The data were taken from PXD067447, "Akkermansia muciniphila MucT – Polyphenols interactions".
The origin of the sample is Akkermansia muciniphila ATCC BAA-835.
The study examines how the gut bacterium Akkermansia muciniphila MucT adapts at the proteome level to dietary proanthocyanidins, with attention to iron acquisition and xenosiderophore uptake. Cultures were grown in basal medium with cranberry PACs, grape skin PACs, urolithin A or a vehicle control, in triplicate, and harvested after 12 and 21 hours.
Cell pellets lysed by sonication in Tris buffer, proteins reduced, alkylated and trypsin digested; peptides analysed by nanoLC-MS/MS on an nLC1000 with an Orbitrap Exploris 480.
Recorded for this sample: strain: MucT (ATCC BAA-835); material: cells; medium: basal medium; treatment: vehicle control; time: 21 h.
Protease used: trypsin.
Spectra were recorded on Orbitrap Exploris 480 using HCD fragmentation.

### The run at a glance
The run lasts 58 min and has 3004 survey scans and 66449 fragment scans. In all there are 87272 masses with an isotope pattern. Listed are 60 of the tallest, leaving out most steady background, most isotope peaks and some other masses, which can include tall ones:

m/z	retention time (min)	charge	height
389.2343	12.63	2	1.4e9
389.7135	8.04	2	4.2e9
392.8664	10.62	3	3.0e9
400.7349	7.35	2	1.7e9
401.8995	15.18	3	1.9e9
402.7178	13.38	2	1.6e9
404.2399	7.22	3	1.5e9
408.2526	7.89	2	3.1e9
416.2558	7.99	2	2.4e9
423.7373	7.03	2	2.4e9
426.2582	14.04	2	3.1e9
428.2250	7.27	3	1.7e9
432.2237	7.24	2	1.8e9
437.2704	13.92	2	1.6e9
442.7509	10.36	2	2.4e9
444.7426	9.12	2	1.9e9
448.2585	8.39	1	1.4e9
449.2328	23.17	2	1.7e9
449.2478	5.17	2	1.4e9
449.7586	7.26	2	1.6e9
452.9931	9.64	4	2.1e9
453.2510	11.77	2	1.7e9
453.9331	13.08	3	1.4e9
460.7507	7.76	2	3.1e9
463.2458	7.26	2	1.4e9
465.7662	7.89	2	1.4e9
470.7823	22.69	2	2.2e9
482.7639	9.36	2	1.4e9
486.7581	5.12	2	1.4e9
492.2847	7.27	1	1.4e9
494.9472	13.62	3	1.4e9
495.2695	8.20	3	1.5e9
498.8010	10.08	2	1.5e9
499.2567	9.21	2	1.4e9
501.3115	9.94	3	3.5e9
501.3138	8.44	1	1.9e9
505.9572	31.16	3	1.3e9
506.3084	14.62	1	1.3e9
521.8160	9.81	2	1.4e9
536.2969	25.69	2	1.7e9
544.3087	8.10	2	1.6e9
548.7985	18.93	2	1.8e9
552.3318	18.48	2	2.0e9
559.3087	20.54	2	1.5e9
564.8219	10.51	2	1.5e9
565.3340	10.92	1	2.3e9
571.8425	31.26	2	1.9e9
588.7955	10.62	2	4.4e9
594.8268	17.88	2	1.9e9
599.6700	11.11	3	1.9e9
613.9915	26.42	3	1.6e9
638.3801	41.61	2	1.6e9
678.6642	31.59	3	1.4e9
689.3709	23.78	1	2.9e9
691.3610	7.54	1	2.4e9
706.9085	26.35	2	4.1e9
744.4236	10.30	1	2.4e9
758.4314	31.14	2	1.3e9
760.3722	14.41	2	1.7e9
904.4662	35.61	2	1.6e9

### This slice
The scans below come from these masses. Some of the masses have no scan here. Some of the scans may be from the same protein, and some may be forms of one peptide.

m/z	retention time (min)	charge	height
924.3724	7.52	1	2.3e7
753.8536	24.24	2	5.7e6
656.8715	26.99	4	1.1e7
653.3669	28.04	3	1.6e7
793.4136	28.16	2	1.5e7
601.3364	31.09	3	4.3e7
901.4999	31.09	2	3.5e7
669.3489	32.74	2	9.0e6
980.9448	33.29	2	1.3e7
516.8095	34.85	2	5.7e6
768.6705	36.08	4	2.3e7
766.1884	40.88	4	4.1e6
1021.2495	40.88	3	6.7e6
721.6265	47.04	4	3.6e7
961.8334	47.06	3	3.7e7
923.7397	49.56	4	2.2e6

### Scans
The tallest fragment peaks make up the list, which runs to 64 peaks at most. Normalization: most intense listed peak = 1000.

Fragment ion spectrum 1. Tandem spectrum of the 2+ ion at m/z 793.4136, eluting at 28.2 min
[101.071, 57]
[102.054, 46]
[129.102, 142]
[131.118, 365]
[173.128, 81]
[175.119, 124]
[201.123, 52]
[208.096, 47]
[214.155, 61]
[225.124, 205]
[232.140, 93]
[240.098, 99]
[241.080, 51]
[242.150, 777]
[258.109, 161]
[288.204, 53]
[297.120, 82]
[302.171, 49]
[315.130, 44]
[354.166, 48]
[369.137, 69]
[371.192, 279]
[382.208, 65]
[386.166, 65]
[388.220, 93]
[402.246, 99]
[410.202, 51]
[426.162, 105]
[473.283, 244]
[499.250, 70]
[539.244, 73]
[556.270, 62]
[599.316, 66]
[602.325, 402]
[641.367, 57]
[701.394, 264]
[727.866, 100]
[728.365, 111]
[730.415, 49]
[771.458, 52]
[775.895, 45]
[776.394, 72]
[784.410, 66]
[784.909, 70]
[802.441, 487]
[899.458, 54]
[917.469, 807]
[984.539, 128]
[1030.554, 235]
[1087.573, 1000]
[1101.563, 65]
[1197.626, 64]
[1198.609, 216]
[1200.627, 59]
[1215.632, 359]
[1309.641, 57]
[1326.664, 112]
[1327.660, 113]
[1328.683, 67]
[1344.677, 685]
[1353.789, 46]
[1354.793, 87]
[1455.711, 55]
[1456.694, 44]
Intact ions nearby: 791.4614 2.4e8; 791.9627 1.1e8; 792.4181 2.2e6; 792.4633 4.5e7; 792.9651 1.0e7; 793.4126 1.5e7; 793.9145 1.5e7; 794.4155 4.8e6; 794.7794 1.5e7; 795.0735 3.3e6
Explained peaks:
m/z 175.119: y1
m/z 288.204: y2
m/z 402.246: y3
m/z 473.283: y4
m/z 602.325: y5
m/z 701.394: y6
m/z 802.441: y7
m/z 917.469: y8
m/z 1030.554: y9
m/z 1087.573: y10
m/z 1215.632: y11
m/z 1344.677: y12
m/z 242.150: b2
m/z 371.192: b3
m/z 499.250: b4
m/z 556.270: b5
m/z 899.458: y8-H2O
m/z 1197.626: y11-H2O
m/z 1198.609: y11-NH3
m/z 599.316: y11-H2O++
m/z 1326.664: y12-H2O
m/z 1327.660: y12-NH3
m/z 1455.711: y13-NH3
m/z 727.866: y13-H2O++
m/z 225.124: b2-NH3
m/z 354.166: b3-NH3
m/z 539.244: b5-NH3
m/z 214.155: a2
m/z 784.410: precursor-H2O++
m/z 173.128: int(TV-CO)
m/z 201.123: int(TV)
m/z 240.098: int(QE-H2O)
m/z 258.109: int(QE)
m/z 297.120: int(EQG-H2O)
m/z 315.130: int(EQG)
m/z 386.166: int(QEQ)
m/z 101.071: Q immonium
m/z 102.054: E immonium
m/z 728.365: y13-H2O++ iso1
m/z 784.909: precursor-H2O++ iso1
Best hit: LQEQGLDTVEANLR, probability 99%
Protein: Riboflavin biosynthesis protein RibBA (ribBA, B2UNE8)

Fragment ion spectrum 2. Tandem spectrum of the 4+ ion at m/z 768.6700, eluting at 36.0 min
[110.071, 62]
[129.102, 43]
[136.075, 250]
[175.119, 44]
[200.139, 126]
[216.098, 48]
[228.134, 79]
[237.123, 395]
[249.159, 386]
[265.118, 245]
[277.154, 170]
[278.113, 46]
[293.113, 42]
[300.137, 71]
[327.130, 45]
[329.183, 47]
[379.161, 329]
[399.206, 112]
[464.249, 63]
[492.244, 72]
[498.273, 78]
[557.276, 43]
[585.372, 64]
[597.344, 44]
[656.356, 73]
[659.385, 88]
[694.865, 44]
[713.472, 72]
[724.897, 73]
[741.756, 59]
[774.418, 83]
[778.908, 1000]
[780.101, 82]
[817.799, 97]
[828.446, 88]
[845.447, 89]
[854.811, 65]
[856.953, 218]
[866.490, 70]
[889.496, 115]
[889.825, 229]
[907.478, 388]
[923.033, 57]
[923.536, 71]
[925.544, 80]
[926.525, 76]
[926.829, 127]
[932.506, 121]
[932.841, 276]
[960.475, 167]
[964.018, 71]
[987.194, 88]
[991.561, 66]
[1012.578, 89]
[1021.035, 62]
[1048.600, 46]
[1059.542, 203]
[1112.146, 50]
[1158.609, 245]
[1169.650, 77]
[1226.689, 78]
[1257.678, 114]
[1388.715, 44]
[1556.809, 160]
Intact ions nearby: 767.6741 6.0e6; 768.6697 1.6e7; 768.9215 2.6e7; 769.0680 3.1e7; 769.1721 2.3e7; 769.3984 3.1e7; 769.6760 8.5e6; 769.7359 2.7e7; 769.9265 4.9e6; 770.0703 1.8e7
Explained peaks:
m/z 175.119: y1
m/z 585.372: y5
m/z 713.472: y6
m/z 925.544: y8
m/z 1012.578: y9
m/z 724.897: y13++
m/z 866.490: y16++
m/z 923.033: y17++
m/z 991.561: y18++
m/z 1112.146: y21++
m/z 741.756: y21+++
m/z 1169.650: y22++
m/z 780.101: y22+++
m/z 817.799: y23+++
m/z 889.496: y25+++
m/z 932.506: y26+++
m/z 277.154: b2
m/z 498.273: y9-NH3++
m/z 249.159: a2
m/z 329.183: int(SQL)
m/z 110.071: H immonium
m/z 136.075: Y immonium
m/z 889.825: y25+++ iso1
m/z 923.536: y17++ iso1
m/z 932.841: y26+++ iso1
Best hit: LYESQLDGALHLALVHGEISPDKPTLVR, probability 99%
Protein: Riboflavin biosynthesis protein RibBA (ribBA, B2UNE8)
Further peaks fit a co-eluting peptide: TYNITGVPAMVVVDADGKELGR (3+), giving b2 265.118, b3 379.161, b4 492.244, y6 659.385, y8 845.447, y9 960.475, y10 1059.542, y11 1158.609, y12 1257.678, y13 1388.715, y15 1556.809

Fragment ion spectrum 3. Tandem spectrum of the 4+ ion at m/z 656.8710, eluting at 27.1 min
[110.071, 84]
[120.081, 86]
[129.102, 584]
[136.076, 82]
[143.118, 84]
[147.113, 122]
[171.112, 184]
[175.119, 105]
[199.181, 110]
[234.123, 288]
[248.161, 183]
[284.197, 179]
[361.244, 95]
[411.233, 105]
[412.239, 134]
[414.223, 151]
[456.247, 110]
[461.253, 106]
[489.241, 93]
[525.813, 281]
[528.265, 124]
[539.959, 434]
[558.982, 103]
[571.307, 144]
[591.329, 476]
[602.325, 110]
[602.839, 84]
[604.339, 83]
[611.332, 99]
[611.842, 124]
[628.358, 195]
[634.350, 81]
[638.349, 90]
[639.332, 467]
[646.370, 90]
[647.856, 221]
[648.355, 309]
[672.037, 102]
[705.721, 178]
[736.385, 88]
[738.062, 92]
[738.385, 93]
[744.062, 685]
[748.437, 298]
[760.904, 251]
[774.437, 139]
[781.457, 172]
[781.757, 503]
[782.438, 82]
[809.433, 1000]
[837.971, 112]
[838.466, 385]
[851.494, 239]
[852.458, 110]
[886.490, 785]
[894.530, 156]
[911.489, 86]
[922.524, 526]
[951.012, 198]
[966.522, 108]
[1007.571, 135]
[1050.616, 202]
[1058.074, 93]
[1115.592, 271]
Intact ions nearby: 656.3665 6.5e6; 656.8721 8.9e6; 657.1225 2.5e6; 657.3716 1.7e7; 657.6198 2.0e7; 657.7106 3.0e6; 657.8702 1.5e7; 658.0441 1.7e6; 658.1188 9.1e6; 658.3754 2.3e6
Explained peaks:
m/z 147.113: y1
m/z 760.904: y13++
m/z 809.433: y14++
m/z 539.959: y14+++
m/z 922.524: y16++
m/z 571.307: b5
m/z 781.457: b7
m/z 894.530: b8
m/z 129.102: y1-H2O
m/z 136.076: Y immonium
Best hit: ITEQVPLIIPPNEQNSKYLATKK, probability 90%
Protein: Riboflavin biosynthesis protein RibBA (ribBA, B2UNE8)

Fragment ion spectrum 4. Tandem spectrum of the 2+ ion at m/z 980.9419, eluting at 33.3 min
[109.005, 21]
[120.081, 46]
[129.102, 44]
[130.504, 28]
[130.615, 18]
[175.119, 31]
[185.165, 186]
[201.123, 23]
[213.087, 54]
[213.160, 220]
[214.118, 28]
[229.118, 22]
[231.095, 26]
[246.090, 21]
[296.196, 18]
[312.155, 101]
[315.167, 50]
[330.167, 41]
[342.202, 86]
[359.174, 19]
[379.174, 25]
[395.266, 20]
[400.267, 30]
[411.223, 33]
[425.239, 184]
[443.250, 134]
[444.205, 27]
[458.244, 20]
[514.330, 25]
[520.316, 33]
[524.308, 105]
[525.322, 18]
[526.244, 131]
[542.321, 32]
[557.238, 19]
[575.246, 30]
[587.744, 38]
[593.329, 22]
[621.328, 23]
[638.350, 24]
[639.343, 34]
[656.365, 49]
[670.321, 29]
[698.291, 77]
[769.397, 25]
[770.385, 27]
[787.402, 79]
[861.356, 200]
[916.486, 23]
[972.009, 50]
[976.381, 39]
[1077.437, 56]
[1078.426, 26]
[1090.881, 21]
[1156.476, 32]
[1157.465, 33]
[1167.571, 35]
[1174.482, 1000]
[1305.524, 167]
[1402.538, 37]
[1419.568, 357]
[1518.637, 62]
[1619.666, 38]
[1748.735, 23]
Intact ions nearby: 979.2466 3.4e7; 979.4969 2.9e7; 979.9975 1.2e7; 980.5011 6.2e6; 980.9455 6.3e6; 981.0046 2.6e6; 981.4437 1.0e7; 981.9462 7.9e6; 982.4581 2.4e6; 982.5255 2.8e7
Explained peaks:
m/z 175.119: y1
m/z 379.174: y3
m/z 526.244: y4
m/z 698.291: y6
m/z 861.356: y7
m/z 976.381: y8
m/z 1077.437: y9
m/z 1174.482: y10
m/z 587.744: y10++
m/z 1305.524: y11
m/z 1419.568: y12
m/z 1518.637: y13
m/z 1619.666: y14
m/z 1748.735: y15
m/z 213.160: b2
m/z 342.202: b3
m/z 443.250: b4
m/z 542.321: b5
m/z 656.365: b6
m/z 787.402: b7
m/z 1156.476: y10-H2O
m/z 1157.465: y10-NH3
m/z 1402.538: y12-NH3
m/z 425.239: b4-H2O
m/z 524.308: b5-H2O
m/z 638.350: b6-H2O
m/z 769.397: b7-H2O
m/z 185.165: a2
m/z 201.123: int(TV)
m/z 213.087: int(ET-H2O)
m/z 214.118: int(VN)
m/z 229.118: int(VE)
m/z 231.095: int(ET)
m/z 246.090: int(NM)
m/z 312.155: int(VET-H2O)
m/z 315.167: int(TVN)
m/z 330.167: int(VET)
m/z 444.205: int(ETVN)
m/z 120.081: F immonium
Best hit: LVETVNMPTDYGDFTCR, probability 99%
Protein: Riboflavin biosynthesis protein RibBA (ribBA, B2UNE8)

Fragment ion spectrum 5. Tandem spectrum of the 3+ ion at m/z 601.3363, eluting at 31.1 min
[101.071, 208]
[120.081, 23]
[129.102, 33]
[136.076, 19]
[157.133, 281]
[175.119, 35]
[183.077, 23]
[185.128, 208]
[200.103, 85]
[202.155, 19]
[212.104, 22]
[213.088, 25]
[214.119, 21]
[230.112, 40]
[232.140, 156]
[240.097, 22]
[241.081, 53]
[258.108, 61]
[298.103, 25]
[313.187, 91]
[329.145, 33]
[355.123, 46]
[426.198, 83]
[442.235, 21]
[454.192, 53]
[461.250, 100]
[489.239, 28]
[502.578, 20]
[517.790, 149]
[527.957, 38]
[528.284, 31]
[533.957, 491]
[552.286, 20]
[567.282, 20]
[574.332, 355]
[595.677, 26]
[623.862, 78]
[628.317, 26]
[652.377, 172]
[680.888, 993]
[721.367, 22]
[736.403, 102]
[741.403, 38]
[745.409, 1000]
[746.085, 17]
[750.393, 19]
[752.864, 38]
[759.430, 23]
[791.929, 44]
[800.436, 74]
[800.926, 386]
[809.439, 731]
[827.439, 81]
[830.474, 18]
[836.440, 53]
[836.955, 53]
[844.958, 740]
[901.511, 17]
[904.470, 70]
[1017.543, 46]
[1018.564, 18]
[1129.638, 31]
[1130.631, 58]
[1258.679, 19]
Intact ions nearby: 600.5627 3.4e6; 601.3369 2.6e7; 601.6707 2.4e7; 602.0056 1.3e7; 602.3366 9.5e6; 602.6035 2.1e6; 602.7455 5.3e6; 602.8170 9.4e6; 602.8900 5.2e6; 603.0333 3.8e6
Explained peaks:
m/z 175.119: y1
m/z 232.140: y2
m/z 489.239: y4
m/z 461.250: y7++
m/z 517.790: y8++
m/z 574.332: y9++
m/z 623.862: y10++
m/z 652.377: y11++
m/z 680.888: y12++
m/z 745.409: y13++
m/z 809.439: y14++
m/z 844.958: y15++
m/z 185.128: b2
m/z 313.187: b3
m/z 628.317: y5-NH3
m/z 741.403: y6-NH3
m/z 904.470: y7-NH3
m/z 1017.543: y8-NH3
m/z 1129.638: y9-H2O
m/z 1130.631: y9-NH3
m/z 736.403: y13-H2O++
m/z 800.436: y14-H2O++
m/z 800.926: y14-NH3++
m/z 836.440: y15-NH3++
m/z 157.133: a2
m/z 200.103: int(AQ)
m/z 214.119: int(GGV)
m/z 230.112: int(QE-CO)
m/z 240.097: int(QE-H2O)
m/z 258.108: int(QE)
m/z 329.145: int(AQE)
m/z 101.071: Q immonium
m/z 136.076: Y immonium
Best hit: IAQEGGVLLYLRQEGR, probability 99%
Protein: Riboflavin biosynthesis protein RibBA (ribBA, B2UNE8)

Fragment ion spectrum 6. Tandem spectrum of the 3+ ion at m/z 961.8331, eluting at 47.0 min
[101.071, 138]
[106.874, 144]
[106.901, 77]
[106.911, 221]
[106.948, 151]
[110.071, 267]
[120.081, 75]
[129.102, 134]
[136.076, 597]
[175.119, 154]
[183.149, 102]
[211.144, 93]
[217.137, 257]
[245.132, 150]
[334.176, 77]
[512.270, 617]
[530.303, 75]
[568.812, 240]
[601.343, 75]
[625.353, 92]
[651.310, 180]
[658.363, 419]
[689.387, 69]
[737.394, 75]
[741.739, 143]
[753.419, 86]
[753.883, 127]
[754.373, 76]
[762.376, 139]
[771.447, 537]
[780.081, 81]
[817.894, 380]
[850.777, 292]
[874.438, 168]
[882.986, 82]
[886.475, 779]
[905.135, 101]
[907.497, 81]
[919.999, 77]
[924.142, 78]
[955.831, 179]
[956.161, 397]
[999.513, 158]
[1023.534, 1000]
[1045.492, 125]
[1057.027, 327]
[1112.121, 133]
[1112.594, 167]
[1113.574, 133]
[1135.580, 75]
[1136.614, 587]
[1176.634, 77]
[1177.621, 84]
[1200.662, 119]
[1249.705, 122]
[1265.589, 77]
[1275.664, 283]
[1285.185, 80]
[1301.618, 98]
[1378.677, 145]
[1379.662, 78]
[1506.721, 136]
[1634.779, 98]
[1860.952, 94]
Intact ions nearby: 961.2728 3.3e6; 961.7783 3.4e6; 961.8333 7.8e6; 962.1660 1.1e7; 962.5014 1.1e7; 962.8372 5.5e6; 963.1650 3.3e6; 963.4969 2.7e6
Explained peaks:
m/z 175.119: y1
m/z 530.303: y4
m/z 601.343: y5
m/z 658.363: y6
m/z 771.447: y7
m/z 886.475: y8
m/z 1023.534: y9
m/z 512.270: y9++
m/z 1136.614: y10
m/z 568.812: y10++
m/z 1249.705: y11
m/z 625.353: y11++
m/z 689.387: y12++
m/z 753.419: y14++
m/z 919.999: y17++
m/z 1275.664: y23++
m/z 850.777: y23+++
m/z 905.135: y24+++
m/z 924.142: y25+++
m/z 334.176: b3
m/z 1045.492: b9
m/z 1265.589: b11
m/z 1378.677: b12
m/z 1506.721: b14
m/z 1634.779: b15
m/z 817.894: b15++
m/z 874.438: b16++
m/z 1860.952: b17
m/z 999.513: b18++
m/z 1057.027: b19++
m/z 1113.574: b20++
m/z 955.831: precursor-H2O+++
m/z 956.161: precursor-NH3+++
m/z 101.071: Q immonium
m/z 110.071: H immonium
m/z 136.076: Y immonium
Best hit: LGYPDDLRDYGIGAQILHDLGANQLR, probability 99%
Protein: Riboflavin biosynthesis protein RibBA (ribBA, B2UNE8)

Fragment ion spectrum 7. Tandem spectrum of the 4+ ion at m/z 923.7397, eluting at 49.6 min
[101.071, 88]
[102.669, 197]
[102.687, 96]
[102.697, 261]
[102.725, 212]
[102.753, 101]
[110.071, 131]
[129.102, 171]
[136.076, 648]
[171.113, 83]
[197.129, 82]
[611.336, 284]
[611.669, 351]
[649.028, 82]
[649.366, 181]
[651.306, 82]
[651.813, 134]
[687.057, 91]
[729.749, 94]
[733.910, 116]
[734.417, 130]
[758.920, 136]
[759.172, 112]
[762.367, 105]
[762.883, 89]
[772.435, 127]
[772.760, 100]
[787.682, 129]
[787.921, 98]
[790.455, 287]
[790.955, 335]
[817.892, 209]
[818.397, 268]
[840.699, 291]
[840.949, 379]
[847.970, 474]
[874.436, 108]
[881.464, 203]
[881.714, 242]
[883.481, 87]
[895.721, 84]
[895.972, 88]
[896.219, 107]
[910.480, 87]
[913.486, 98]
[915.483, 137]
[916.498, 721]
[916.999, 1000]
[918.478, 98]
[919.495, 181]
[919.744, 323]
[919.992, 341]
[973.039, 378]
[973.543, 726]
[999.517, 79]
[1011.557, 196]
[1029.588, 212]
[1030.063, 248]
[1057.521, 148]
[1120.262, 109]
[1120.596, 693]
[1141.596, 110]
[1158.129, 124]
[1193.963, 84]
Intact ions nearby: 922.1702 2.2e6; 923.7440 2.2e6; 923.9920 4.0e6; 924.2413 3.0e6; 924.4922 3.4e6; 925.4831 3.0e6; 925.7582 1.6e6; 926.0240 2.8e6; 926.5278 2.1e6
Compared with scan 6, the neutral mass is about 808.45 Da heavier. Shared peaks include that scan's b15++, b16++ and b18++. Shifted by that mass, divided by the ion's charge: that scan's y9++ to 916.498 (y16++ here), y10++ to 973.039 (y17++ here), y11++ to 1029.588 (y18++ here), y23+++ to 1120.262 (y30+++ here).
Explained peaks:
m/z 733.910: y13++
m/z 790.455: y14++
m/z 847.970: y15++
m/z 916.498: y16++
m/z 611.336: y16+++
m/z 973.039: y17++
m/z 649.028: y17+++
m/z 1029.588: y18++
m/z 973.543: y26+++
m/z 1120.262: y30+++
m/z 171.113: b2
m/z 817.892: b15++
m/z 874.436: b16++
m/z 999.517: b18++
m/z 919.495: precursor-NH3++++
m/z 101.071: Q immonium
m/z 110.071: H immonium
m/z 136.076: Y immonium
m/z 611.669: y16+++ iso1
m/z 649.366: y17+++ iso1
m/z 734.417: y13++ iso1
m/z 790.955: y14++ iso1
m/z 818.397: b15++ iso1
m/z 916.999: y16++ iso1
m/z 919.744: precursor-NH3++++ iso1
m/z 919.992: precursor-NH3++++ iso2
Best hit: LGYPDDLRDYGIGAQILHDLGANQLRLLTNNPR, probability 90%
Protein: Riboflavin biosynthesis protein RibBA (ribBA, B2UNE8)

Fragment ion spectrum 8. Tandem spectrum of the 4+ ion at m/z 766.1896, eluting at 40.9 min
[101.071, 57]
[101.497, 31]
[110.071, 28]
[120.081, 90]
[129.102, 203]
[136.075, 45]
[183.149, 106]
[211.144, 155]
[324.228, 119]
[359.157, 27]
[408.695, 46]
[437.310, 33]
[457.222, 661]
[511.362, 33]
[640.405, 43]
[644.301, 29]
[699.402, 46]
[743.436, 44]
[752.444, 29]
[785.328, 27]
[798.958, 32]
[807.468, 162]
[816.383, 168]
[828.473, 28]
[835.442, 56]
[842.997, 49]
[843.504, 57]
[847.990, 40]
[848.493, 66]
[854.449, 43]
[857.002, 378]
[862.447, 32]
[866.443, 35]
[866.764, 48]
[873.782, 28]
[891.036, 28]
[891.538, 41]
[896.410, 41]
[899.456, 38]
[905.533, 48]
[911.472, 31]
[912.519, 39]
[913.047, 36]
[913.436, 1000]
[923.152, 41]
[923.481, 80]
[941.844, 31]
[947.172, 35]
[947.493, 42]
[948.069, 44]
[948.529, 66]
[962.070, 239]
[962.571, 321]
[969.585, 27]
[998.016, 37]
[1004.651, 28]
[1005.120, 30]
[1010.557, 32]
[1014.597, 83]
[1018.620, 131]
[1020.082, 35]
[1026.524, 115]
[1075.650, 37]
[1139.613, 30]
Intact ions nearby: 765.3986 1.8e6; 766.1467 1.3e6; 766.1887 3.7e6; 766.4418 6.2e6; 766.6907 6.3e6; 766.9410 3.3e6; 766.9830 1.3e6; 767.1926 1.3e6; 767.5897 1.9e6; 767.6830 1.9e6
Explained peaks:
m/z 816.383: y7
m/z 408.695: y7++
m/z 913.436: y8
m/z 457.222: y8++
m/z 1026.524: y9
m/z 1139.613: y10
m/z 511.362: b5
m/z 640.405: b6
m/z 1014.597: b10
m/z 743.436: b14++
m/z 807.468: b15++
m/z 857.002: b16++
m/z 905.533: b17++
m/z 962.070: b18++
m/z 1018.620: b19++
m/z 129.102: y1-H2O
m/z 896.410: y8-NH3
m/z 324.228: b3-NH3
m/z 798.958: b15-NH3++
m/z 847.990: b16-H2O++
m/z 848.493: b16-NH3++
m/z 183.149: int(PL-CO)
m/z 211.144: int(PL)
m/z 359.157: int(TEQ)
m/z 437.310: int(PLII)
m/z 101.071: Q immonium
m/z 120.081: F immonium
m/z 962.571: b18++ iso1
Best hit: KIVGLEGFGIKITEQVPLIIPPNEQNSK, probability 90%
Protein: Riboflavin biosynthesis protein RibBA (ribBA, B2UNE8)

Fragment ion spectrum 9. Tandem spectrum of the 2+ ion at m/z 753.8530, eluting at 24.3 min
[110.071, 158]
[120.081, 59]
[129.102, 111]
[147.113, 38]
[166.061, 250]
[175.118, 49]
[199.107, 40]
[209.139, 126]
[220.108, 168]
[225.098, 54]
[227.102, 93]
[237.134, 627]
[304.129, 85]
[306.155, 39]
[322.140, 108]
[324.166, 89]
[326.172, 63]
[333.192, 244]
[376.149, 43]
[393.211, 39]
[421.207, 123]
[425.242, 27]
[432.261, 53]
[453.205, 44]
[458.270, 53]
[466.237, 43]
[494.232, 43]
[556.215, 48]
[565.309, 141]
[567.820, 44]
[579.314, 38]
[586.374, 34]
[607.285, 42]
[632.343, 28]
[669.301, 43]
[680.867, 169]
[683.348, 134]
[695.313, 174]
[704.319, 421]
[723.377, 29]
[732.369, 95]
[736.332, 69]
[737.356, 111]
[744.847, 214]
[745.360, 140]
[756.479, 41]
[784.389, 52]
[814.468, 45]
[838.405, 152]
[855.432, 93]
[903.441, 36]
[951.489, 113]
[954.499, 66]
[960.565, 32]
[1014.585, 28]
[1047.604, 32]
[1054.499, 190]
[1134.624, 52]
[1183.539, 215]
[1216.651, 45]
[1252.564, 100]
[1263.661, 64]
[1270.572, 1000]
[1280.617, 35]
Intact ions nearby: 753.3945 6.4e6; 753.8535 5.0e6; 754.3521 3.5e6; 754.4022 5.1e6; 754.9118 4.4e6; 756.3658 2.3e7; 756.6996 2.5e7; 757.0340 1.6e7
Explained peaks:
m/z 175.118: y1
m/z 466.237: y4
m/z 565.309: y5
m/z 737.356: y7
m/z 838.405: y8
m/z 951.489: y9
m/z 1054.499: y10
m/z 1183.539: y11
m/z 1270.572: y12
m/z 704.319: y13++
m/z 237.134: b2
m/z 324.166: b3
m/z 453.205: b4
m/z 556.215: b5
m/z 669.301: b6
m/z 1252.564: y12-H2O
m/z 695.313: y13-H2O++
m/z 306.155: b3-H2O
m/z 209.139: a2
m/z 744.847: precursor-H2O++
m/z 225.098: int(HS)
m/z 110.071: H immonium
m/z 120.081: F immonium
Best hit: VHSECLTGDVFGSR, probability 99%
Protein: Riboflavin biosynthesis protein RibBA (ribBA, B2UNE8)

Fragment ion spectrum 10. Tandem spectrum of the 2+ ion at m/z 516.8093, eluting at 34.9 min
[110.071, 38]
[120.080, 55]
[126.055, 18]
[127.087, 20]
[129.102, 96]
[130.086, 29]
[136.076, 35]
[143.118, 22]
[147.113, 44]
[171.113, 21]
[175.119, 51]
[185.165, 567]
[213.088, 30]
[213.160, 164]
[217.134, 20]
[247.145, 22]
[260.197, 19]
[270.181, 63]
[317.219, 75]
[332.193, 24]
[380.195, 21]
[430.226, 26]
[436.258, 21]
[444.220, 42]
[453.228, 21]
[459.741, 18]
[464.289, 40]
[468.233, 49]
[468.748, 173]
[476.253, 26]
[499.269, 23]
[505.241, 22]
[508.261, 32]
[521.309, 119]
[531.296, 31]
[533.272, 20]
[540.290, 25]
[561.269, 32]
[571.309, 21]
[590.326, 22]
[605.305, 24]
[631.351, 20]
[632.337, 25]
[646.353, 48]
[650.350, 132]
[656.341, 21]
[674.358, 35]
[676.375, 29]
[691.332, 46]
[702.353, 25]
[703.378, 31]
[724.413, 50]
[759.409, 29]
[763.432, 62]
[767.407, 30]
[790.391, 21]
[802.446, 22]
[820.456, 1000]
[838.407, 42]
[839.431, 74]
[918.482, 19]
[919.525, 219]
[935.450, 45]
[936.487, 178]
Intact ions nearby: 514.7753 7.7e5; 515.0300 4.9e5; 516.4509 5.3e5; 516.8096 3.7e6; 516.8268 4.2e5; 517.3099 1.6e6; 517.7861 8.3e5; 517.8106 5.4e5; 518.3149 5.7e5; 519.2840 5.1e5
Explained peaks:
m/z 147.113: y1
m/z 260.197: y2
m/z 317.219: y3
m/z 464.289: y4
m/z 521.309: y5
m/z 650.350: y6
m/z 763.432: y7
m/z 820.456: y8
m/z 919.525: y9
m/z 213.160: b2
m/z 270.181: b3
m/z 129.102: y1-H2O
m/z 130.086: y1-NH3
m/z 632.337: y6-H2O
m/z 802.446: y8-H2O
m/z 185.165: a2
m/z 143.118: int(GL-CO)
m/z 171.113: int(GL)
m/z 120.080: F immonium
Best hit: IVGLEGFGIK, probability 99%
Protein: Riboflavin biosynthesis protein RibBA (ribBA, B2UNE8)

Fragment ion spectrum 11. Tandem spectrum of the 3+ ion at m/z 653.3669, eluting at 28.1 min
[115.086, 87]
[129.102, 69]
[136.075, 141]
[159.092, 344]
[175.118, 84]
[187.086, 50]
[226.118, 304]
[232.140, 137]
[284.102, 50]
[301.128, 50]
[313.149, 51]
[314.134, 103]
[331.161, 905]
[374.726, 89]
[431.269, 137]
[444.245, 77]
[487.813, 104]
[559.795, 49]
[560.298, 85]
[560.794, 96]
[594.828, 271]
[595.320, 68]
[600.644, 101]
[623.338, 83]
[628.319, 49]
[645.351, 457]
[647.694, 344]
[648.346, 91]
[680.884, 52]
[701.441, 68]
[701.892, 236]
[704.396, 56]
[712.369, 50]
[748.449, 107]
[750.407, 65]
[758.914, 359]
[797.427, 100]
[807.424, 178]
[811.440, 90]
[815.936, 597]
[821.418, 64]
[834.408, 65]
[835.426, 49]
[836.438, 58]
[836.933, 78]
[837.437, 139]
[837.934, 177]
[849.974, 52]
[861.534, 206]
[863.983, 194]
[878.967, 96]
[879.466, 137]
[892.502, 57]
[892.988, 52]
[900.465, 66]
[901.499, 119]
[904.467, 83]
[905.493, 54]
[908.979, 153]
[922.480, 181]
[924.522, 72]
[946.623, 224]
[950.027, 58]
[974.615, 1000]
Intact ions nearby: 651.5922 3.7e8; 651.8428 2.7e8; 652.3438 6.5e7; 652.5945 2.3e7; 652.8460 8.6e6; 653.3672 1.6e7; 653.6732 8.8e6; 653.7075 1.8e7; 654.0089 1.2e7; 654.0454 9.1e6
Relative to scan 5, this peptide measures about 156.09 Da heavier. The peaks in common include that scan's y1, y2 and y12++.
Explained peaks:
m/z 175.118: y1
m/z 232.140: y2
m/z 680.884: y12++
m/z 901.499: y16++
m/z 712.369: b7
m/z 811.440: b8
m/z 924.522: b9
m/z 863.983: b15++
m/z 892.502: b16++
m/z 628.319: y5-NH3
m/z 904.467: y7-NH3
m/z 836.438: y15-NH3++
m/z 892.988: y16-NH3++
m/z 647.694: precursor-NH3+++
m/z 136.075: Y immonium
m/z 836.933: y15-NH3++ iso1
m/z 837.437: y15-NH3++ iso2
m/z 837.934: y15-NH3++ iso3
Best hit: RIAQEGGVLLYLRQEGR, probability 99%
Protein: Riboflavin biosynthesis protein RibBA (ribBA, B2UNE8)
Further peaks fit a co-eluting peptide: VLRIEHLLPQS (2+), giving y3 331.161, y4 444.245, b6 748.449, b7 861.534, b8 974.615

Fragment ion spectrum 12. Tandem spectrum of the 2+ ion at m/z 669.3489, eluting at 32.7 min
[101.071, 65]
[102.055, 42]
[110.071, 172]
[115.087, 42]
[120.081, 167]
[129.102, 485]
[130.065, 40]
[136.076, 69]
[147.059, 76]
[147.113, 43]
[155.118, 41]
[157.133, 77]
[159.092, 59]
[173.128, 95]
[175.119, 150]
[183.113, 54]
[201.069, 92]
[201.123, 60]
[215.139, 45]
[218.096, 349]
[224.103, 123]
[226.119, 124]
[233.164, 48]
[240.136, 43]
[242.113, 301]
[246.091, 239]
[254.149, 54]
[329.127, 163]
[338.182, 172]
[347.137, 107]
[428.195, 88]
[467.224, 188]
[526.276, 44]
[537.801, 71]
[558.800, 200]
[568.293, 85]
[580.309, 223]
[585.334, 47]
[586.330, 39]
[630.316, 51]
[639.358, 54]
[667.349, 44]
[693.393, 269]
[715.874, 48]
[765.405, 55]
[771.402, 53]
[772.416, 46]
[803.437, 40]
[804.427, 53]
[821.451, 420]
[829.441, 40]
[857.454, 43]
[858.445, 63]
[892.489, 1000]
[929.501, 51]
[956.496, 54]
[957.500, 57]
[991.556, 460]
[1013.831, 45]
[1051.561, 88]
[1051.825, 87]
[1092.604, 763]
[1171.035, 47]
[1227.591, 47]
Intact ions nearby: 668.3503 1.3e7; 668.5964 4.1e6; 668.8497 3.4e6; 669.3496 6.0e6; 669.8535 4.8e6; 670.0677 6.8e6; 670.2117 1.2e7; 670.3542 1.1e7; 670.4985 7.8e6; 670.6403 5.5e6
Explained peaks:
m/z 175.119: y1
m/z 338.182: y2
m/z 467.224: y3
m/z 580.309: y4
m/z 693.393: y5
m/z 821.451: y6
m/z 892.489: y7
m/z 991.556: y8
m/z 1092.604: y9
m/z 246.091: b2
m/z 347.137: b3
m/z 803.437: y6-H2O
m/z 804.427: y6-NH3
m/z 537.801: y9-H2O++
m/z 329.127: b3-H2O
m/z 428.195: b4-H2O
m/z 218.096: a2
m/z 173.128: int(TV-CO)
m/z 183.113: int(TV-H2O)
m/z 201.123: int(TV)
m/z 101.071: Q immonium
m/z 102.055: E immonium
m/z 136.076: Y immonium
Best hit: AC(pam)TVAQLIEYR, probability 75%; else something unlisted, probability 25%
Protein: Riboflavin biosynthesis protein RibBA (ribBA, B2UNE8), if the peptide is right

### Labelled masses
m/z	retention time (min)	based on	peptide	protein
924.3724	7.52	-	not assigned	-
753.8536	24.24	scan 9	VHSECLTGDVFGSR	ribBA
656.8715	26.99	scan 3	ITEQVPLIIPPNEQNSKYLATKK	ribBA
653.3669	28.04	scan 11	RIAQEGGVLLYLRQEGR	ribBA
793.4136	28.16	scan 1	LQEQGLDTVEANLR	ribBA
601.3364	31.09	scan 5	IAQEGGVLLYLRQEGR	ribBA
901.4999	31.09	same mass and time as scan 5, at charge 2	IAQEGGVLLYLRQEGR	ribBA
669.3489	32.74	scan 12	AC(pam)TVAQLIEYR (uncertain)	ribBA, if the peptide is right
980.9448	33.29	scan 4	LVETVNMPTDYGDFTCR	ribBA
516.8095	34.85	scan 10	IVGLEGFGIK	ribBA
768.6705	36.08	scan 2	LYESQLDGALHLALVHGEISPDKPTLVR	ribBA
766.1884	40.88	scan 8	KIVGLEGFGIKITEQVPLIIPPNEQNSK	ribBA
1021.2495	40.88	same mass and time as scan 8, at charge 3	KIVGLEGFGIKITEQVPLIIPPNEQNSK	ribBA
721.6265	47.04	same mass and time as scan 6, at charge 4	LGYPDDLRDYGIGAQILHDLGANQLR	ribBA
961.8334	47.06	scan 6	LGYPDDLRDYGIGAQILHDLGANQLR	ribBA
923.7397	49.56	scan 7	LGYPDDLRDYGIGAQILHDLGANQLRLLTNNPR	ribBA

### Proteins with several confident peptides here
- Scans 1, 2, 3, 4, 5, 6, 7, 8, 9, 10 and 11: 11 peptides of Riboflavin biosynthesis protein RibBA (ribBA, B2UNE8). These scans cover residues 212-270, 284-300 and 313-393 of its 400 residues. Scan 12 may belong here too.